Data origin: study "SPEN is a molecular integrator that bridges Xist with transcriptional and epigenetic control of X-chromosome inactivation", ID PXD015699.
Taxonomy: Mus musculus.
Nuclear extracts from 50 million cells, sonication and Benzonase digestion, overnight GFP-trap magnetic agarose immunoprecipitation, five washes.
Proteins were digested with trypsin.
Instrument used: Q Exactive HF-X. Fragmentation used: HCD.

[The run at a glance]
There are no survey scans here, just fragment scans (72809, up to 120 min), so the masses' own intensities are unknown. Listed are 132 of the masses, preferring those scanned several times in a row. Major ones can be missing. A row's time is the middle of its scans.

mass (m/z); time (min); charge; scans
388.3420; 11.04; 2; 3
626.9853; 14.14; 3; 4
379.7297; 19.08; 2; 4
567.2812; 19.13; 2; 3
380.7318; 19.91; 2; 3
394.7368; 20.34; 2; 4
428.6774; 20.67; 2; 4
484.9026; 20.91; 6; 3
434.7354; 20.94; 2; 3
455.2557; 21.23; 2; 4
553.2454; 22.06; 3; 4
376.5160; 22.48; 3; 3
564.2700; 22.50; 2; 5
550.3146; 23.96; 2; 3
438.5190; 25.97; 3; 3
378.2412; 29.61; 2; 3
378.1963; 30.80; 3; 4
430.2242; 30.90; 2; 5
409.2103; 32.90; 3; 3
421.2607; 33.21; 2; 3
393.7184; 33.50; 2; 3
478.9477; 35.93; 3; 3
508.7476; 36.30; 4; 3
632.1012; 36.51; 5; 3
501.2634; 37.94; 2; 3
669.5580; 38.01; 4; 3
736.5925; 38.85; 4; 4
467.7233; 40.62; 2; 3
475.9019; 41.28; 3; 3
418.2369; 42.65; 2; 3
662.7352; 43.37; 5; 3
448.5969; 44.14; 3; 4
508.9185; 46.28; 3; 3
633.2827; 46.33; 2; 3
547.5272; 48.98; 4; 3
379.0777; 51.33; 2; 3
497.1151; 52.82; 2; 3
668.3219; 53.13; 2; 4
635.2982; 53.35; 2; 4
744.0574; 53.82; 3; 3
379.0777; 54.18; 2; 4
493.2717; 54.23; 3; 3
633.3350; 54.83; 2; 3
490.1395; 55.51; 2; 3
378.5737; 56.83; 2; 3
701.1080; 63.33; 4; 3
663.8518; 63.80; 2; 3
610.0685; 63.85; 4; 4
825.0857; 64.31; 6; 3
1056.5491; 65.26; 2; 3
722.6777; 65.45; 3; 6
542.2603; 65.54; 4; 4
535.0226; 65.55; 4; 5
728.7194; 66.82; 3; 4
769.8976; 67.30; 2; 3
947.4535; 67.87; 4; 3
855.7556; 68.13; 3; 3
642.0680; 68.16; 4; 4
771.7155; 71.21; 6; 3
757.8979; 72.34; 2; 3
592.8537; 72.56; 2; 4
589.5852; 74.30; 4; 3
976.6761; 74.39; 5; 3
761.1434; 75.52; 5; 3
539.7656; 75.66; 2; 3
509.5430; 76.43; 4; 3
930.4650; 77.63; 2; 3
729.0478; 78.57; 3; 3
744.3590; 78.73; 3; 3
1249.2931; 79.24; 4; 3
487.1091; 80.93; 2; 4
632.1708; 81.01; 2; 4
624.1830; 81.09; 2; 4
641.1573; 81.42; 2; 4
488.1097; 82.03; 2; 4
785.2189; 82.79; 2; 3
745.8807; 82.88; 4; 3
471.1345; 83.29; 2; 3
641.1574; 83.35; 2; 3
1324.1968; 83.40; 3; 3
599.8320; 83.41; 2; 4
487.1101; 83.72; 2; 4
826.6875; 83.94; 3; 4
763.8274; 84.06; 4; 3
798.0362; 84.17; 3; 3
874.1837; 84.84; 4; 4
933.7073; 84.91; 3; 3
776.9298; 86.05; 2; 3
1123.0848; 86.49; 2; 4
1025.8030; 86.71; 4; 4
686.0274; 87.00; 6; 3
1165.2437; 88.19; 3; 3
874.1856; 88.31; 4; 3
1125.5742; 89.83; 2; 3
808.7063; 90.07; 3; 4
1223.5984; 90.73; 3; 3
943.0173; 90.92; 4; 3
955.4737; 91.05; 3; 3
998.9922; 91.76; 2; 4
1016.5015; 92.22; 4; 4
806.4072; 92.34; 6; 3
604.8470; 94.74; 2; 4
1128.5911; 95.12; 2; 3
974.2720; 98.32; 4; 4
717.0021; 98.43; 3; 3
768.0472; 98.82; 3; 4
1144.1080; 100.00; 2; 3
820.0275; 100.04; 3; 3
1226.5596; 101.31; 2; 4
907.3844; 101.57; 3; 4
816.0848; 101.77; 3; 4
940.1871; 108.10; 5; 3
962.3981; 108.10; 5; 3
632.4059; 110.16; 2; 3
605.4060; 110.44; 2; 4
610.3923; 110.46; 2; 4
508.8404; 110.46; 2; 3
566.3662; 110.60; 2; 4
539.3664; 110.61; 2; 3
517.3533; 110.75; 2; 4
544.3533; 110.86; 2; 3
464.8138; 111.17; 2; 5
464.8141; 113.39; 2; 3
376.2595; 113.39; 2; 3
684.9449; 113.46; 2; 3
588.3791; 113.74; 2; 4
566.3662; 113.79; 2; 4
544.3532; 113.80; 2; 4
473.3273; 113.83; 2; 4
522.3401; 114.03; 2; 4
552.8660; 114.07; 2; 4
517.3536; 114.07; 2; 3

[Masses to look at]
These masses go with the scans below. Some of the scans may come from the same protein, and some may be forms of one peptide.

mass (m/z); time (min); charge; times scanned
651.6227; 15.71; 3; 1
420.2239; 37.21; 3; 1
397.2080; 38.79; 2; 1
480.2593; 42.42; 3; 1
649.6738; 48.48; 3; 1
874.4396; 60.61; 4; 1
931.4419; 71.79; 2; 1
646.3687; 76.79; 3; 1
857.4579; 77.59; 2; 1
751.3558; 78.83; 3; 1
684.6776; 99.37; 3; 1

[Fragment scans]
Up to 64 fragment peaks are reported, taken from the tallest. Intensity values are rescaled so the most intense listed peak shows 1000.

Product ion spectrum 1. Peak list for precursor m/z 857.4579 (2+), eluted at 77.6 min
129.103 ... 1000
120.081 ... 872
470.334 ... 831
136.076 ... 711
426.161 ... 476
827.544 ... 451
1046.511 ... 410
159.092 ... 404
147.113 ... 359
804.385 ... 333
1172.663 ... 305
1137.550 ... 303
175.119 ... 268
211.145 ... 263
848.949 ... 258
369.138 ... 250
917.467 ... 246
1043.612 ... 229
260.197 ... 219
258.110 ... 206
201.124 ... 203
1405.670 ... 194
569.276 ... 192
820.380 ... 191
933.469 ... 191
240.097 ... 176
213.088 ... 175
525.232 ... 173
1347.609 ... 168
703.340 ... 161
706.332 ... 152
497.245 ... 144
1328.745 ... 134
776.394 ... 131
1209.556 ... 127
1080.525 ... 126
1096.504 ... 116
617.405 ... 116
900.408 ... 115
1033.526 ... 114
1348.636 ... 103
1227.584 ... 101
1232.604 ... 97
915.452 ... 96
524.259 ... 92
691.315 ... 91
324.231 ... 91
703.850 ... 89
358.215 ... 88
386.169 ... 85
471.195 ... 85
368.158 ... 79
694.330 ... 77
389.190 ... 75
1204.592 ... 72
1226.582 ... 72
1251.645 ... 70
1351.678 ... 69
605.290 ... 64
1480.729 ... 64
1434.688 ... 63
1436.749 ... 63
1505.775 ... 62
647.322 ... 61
Candidates:
1. QEQGVESEPLFPILK [high]
Fragment ions: immonium F (120.081), y1-H2O (129.103), y1 (147.113), b2-H2O (240.097), b2 (258.110), y2 (260.197), internal PIL (324.231), internal PLF (358.215), b3-H2O (368.158), b3-NH3 (369.138), b3 (386.169), b4-NH3 (426.161), y4 (470.334), b5-NH3 (525.232), y5 (617.405), y7 (827.544), prec-NH3 2+ (848.949), y9 (1043.612), y10 (1172.663), b11-H2O (1226.582), b11-H2O M+1 (1227.584), y12 (1328.745)
Probably co-isolated: SERSSSGLLEWDSKSDALETLGFLNHYQMK/4 at m/z 857.92, with y4 (569.276), y5 (706.332), b8 (804.385), y6 (820.380), b9 (917.467), y7 (933.469), b10 (1046.511), y8 (1080.525), y9 (1137.550), y11 (1351.678), y12 (1480.729)

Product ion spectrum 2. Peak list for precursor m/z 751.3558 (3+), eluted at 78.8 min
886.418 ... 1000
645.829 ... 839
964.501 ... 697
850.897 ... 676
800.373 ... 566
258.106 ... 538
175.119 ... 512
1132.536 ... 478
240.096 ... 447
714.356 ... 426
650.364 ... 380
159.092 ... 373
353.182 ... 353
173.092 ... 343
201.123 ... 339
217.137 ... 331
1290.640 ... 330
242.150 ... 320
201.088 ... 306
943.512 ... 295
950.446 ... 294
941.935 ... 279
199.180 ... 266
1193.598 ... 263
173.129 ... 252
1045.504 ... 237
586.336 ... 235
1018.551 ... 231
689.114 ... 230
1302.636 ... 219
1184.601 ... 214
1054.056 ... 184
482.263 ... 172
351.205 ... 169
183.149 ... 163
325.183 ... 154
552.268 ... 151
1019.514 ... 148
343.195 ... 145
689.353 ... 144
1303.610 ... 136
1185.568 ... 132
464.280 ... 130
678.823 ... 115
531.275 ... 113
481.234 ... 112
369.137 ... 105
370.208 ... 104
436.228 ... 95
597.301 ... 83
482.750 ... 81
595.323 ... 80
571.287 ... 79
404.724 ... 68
Candidates:
1. [Gln->pyro-Glu]-QQLQATGDASESAEDIFFRR [fairly high]
Fragment ions: y1 (175.119), b2 (240.096), a3 (325.183), b3 (353.182), internal QLQ (370.208), b4 (481.234), y7-H2O 2+ (482.750), b5 (552.268), y11 2+ (678.823), y12 2+ (714.356), y14 2+ (800.373), y15 2+ (850.897), y16 2+ (886.418), y17-NH3 2+ (941.935), y17 2+ (950.446), y7-H2O (964.501)
Probably co-isolated: IRPPADWQPPFAVEVDNFR/3 at m/z 752.05, with y3 (436.228), b6 (650.364), y10 (1193.598), y11 (1290.640)

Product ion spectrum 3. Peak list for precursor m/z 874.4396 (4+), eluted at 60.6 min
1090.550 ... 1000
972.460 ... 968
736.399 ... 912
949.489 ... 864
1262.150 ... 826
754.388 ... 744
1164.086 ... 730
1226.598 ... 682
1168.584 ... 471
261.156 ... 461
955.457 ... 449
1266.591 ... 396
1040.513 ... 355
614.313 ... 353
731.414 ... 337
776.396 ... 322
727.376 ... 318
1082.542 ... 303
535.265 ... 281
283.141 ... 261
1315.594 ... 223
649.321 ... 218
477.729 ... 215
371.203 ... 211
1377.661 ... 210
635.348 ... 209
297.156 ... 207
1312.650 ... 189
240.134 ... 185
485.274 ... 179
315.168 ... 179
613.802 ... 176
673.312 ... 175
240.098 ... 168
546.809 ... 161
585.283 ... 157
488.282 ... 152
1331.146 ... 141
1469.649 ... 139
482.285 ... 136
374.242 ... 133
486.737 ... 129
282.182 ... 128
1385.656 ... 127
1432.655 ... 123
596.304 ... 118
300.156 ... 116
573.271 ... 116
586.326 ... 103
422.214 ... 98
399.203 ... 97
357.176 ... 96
Candidates:
1. GLEGKEQETPVFTELSRENEEEKVTFNLNK [high]
Fragment ions: y2 (261.156), internal EGK-H2O (297.156), b3 (300.156), internal EGK (315.168), b4 (357.176), y3 (374.242), b9-H2O 2+ (477.729), y8 2+ (482.285), b5 (485.274), b9 2+ (486.737), y4 (488.282), b10 2+ (535.265), y9 2+ (546.809), b6-H2O (596.304), b6 (614.313), y5 (635.348), b12-H2O 2+ (649.321), y18 3+ (727.376), y6 (736.399), y19 3+ (776.396), b9 (972.460), y18 2+ (1090.550), y19 2+ (1164.086), b11 (1168.584), y21 2+ (1262.150), b22 2+ (1266.591), y22 2+ (1312.650)

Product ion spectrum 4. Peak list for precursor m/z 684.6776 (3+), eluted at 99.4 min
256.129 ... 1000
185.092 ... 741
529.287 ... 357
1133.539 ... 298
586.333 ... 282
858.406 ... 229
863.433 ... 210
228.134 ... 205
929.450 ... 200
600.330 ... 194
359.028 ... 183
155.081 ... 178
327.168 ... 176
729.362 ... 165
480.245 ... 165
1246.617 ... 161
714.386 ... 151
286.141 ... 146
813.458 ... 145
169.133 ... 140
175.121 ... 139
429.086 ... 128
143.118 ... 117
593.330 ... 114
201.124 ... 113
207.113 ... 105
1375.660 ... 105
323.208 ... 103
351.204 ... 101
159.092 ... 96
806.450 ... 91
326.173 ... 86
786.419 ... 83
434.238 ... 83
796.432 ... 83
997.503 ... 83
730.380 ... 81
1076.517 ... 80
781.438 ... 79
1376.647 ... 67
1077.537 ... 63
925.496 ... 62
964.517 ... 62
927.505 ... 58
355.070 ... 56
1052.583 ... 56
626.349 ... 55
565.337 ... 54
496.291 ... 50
Candidates:
1. [Acetyl]-AAAAPGPVELGFAEEAPAWR [high]
Fragment ions: internal PG (155.081), immonium W (159.092), y1 (175.121), b2 (185.092), a3 (228.134), b3 (256.129), internal PVE (326.173), b4 (327.168), internal PGPV (351.204), internal PGPVE (480.245), y4 (529.287), internal PGPVEL (593.330), y5 (600.330), y6 (729.362), y7 (858.406), y16 2+ (863.433), y8 (929.450), y9 (1076.517), y10 (1133.539), y11 (1246.617), y12 (1375.660)

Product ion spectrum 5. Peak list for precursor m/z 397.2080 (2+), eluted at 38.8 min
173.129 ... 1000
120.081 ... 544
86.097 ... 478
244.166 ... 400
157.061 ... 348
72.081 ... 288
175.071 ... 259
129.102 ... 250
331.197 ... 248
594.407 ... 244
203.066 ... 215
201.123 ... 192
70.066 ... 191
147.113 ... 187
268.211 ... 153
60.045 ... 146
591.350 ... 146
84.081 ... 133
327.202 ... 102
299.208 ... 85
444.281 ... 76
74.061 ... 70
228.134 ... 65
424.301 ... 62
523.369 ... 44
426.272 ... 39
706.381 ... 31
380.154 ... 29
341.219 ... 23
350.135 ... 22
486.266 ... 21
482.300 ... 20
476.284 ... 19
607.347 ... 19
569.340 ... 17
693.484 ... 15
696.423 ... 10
Candidates:
1. SDFLSPK [high]
Fragment ions: a1 (60.045), immonium P (70.066), immonium K-NH3 (84.081), immonium L/I (86.097), immonium F (120.081), y1-H2O (129.102), y1 (147.113), internal LS-CO (173.129), a2 (175.071), internal LS (201.123), b2 (203.066), y2 (244.166), y3 (331.197), b3 (350.135), y4-H2O (426.272), y4 (444.281), y5 (591.350), y6 (706.381)

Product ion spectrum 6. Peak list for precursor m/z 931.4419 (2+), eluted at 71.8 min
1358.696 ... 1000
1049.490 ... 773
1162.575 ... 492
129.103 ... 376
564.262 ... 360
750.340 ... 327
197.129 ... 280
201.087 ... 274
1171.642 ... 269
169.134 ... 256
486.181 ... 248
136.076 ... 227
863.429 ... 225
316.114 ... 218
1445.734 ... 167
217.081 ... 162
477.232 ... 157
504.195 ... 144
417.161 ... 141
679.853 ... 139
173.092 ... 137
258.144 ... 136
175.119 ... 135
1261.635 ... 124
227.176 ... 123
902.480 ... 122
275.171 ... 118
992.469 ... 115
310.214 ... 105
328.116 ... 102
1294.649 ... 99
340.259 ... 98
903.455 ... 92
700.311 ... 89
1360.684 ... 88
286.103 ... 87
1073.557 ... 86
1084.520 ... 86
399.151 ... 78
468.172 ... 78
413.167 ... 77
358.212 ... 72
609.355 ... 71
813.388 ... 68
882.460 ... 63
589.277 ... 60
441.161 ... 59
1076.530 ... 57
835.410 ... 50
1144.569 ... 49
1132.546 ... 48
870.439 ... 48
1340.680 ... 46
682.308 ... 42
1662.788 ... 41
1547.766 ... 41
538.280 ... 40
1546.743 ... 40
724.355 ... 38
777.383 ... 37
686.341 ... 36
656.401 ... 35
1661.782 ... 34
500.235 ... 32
Candidates:
1. AEDTSPVIGELWSSDQK [high]
Fragment ions: y1-H2O (129.103), internal PV-CO (169.134), a2 (173.092), internal PV (197.129), b2 (201.087), internal DT (217.081), y2-NH3 (258.144), y2 (275.171), internal PVI (310.214), b3 (316.114), b4-H2O (399.151), b4 (417.161), y4 (477.232), b5-H2O (486.181), b5 (504.195), y5 (564.262), y12 2+ (679.853), b7-H2O (682.308), b7 (700.311), y6 (750.340), b8 (813.388), y7 (863.429), y8 (992.469), y9 (1049.490), y10-H2O (1144.569), y10 (1162.575), y11 (1261.635), y12-H2O (1340.680), y12 (1358.696), y13 (1445.734), y15 (1661.782), y15 M+1 (1662.788)

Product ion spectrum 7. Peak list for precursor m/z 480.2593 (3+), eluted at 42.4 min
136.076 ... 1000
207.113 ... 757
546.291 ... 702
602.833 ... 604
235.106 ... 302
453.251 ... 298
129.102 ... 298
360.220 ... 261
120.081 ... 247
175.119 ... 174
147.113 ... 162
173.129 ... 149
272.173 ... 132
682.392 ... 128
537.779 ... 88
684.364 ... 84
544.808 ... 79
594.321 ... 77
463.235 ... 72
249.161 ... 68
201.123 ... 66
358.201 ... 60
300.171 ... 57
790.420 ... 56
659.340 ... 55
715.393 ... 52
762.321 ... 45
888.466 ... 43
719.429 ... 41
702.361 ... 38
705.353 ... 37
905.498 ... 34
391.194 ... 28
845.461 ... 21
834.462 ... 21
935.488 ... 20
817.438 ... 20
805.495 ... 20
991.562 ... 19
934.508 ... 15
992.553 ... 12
Candidates:
1. AYLWADKYRPR [high]
Fragment ions: immonium Y (136.076), y1 (175.119), a2 (207.113), b2 (235.106), y2 (272.173), internal LW (300.171), y5 2+ (360.220), y7 2+ (453.251), internal YLW (463.235), y8-NH3 2+ (537.779), y8 2+ (546.291), y9-NH3 2+ (594.321), y9 2+ (602.833), y10 2+ (684.364), y5 (719.429), y6-NH3 (817.438), y6 (834.462), y7-NH3 (888.466), y7 (905.498)

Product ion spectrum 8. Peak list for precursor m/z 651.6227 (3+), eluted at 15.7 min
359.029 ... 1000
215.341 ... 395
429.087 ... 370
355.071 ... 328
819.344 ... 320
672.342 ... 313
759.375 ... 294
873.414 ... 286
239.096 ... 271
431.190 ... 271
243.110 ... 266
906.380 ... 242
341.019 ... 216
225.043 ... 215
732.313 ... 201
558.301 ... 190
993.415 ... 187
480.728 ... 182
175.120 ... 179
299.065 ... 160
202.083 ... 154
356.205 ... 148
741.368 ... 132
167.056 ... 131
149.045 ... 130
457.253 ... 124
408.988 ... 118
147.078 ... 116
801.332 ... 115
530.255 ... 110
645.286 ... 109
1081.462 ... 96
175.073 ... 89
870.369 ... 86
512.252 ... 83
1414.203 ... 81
Candidates:
1. RAQTTNSNSSSSSDVSTHS [high]
Fragment ions: internal SS-CO (147.078), internal SS (175.073), internal NS (202.083), y2 (243.110), b3 (356.205), y4 (431.190), b4 (457.253), b9 2+ (480.728), y5-H2O (512.252), y5 (530.255), b5 (558.301), y6 (645.286), b6 (672.342), y7 (732.313), b7-H2O (741.368), b7 (759.375), y8-H2O (801.332), y8 (819.344), b8 (873.414), y9 (906.380), y10 (993.415)

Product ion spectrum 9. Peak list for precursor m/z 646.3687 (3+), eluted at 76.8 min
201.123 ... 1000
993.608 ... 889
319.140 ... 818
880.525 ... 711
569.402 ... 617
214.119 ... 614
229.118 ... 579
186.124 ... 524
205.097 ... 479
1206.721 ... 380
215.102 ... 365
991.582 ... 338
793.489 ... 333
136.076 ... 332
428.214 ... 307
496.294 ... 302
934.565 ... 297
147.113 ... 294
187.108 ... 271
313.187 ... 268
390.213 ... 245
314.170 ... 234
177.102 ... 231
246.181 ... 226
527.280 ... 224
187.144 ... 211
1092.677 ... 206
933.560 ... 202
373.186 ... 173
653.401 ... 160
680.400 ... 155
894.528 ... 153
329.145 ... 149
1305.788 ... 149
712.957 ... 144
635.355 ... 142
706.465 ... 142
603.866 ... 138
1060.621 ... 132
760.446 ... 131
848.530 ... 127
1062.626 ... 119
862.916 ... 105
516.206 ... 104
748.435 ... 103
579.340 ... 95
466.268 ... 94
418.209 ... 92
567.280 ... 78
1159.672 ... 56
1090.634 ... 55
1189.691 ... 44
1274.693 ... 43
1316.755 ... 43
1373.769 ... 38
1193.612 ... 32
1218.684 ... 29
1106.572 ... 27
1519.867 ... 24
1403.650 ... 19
Candidates:
1. FGNVDVVNVLSSHPLIVK [high]
Fragment ions: y1 (147.113), a2 (177.102), internal NV-CO (186.124), internal VD-CO (187.108), internal LS (201.123), b2 (205.097), internal NV (214.119), internal VD (215.102), y2 (246.181), internal VVN (313.187), internal VDV (314.170), b3 (319.140), internal NVD (329.145), a4 (390.213), b4 (418.209), internal NVDV (428.214), b5-NH3 (516.206), y5 (569.402), y11 2+ (603.866), y12 2+ (653.401), y6 (706.465), y14 2+ (760.446), y7 (793.489), y8 (880.525), y9 (993.608), y10 (1092.677), y11-NH3 (1189.691), y11 (1206.721), y12 (1305.788)

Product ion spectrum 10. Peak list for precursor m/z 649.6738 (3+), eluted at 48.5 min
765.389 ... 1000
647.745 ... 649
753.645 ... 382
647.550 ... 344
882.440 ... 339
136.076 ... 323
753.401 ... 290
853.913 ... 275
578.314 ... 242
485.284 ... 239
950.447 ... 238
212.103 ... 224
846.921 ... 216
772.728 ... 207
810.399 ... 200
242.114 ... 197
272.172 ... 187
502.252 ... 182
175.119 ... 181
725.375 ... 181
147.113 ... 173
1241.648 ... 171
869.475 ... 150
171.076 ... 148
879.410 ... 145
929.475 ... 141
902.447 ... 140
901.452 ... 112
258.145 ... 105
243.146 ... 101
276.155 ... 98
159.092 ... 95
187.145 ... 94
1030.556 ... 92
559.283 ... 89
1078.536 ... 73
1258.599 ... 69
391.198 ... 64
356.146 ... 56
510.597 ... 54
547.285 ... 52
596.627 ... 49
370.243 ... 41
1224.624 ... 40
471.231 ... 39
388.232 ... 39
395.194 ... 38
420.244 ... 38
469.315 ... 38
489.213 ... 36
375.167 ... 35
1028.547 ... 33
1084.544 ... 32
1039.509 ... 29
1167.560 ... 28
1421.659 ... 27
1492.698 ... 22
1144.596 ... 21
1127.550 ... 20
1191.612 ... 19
Candidates:
1. KQQEELLKAFETPEEK [fairly high]
Fragment ions: y1 (147.113), y2-H2O (258.145), y2 (276.155), y4 (502.252), b7 (869.475), y7 (879.410), y15-NH3 2+ (901.452), y8 (950.447), y9 (1078.536)

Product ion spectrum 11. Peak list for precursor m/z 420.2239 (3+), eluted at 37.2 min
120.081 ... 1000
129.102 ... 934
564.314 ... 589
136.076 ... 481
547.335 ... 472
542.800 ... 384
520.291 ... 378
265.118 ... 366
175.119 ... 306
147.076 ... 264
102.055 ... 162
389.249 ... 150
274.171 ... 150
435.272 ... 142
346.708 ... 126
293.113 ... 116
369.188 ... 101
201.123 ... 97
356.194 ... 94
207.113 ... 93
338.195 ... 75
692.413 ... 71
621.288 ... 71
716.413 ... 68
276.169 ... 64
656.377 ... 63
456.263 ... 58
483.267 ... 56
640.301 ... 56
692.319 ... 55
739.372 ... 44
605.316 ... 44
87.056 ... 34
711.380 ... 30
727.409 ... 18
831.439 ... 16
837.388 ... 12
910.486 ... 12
Candidates:
1. SSPRDPVMTLR [high]
Fragment ions: a2 (147.076), y1 (175.119), internal PRD (369.188), y3 (389.249), y4 (520.291), y9 2+ (542.800), b6 (640.301), a7 (711.380), y6 (716.413), b7 (739.372), y7 (831.439)

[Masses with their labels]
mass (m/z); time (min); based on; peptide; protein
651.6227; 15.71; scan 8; RAQTTNSNSSSSSDVSTHS; Clasp1
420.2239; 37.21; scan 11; SSPRDPVMTLR; Ankle2
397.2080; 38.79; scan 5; SDFLSPK; Kin
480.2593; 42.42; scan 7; AYLWADKYRPR; Cactin
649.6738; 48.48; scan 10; KQQEELLKAFETPEEK; Cactin
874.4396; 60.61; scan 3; GLEGKEQETPVFTELSRENEEEKVTFNLNK; Kin
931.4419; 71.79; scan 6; AEDTSPVIGELWSSDQK; Ankle2
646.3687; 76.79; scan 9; FGNVDVVNVLSSHPLIVK; Ankle2
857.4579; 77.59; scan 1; QEQGVESEPLFPILK; Cactin
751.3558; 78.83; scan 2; [Gln->pyro-Glu]-QQLQATGDASESAEDIFFRR; Cactin
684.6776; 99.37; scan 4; [Acetyl]-AAAAPGPVELGFAEEAPAWR; Pdcd2

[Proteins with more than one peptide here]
- Scans 1, 2, 7 and 10: 4 peptides of Splicing factor Cactin (Cactin, Q9CS00). These scans cover residues 173-188, 492-506, 604-623 and 645-655 of its 772 residues.
- Scans 3 and 5: 2 peptides of DNA/RNA-binding protein KIN17 (Kin, Q8K339). These scans cover residues 4-10 and 180-209 of its 391 residues.
- Scans 6, 9 and 11: 3 peptides of Ankyrin repeat and LEM domain-containing protein 2 (Ankle2, Q6P1H6). These scans cover residues 430-447, 491-507 and 518-528 of its 964 residues.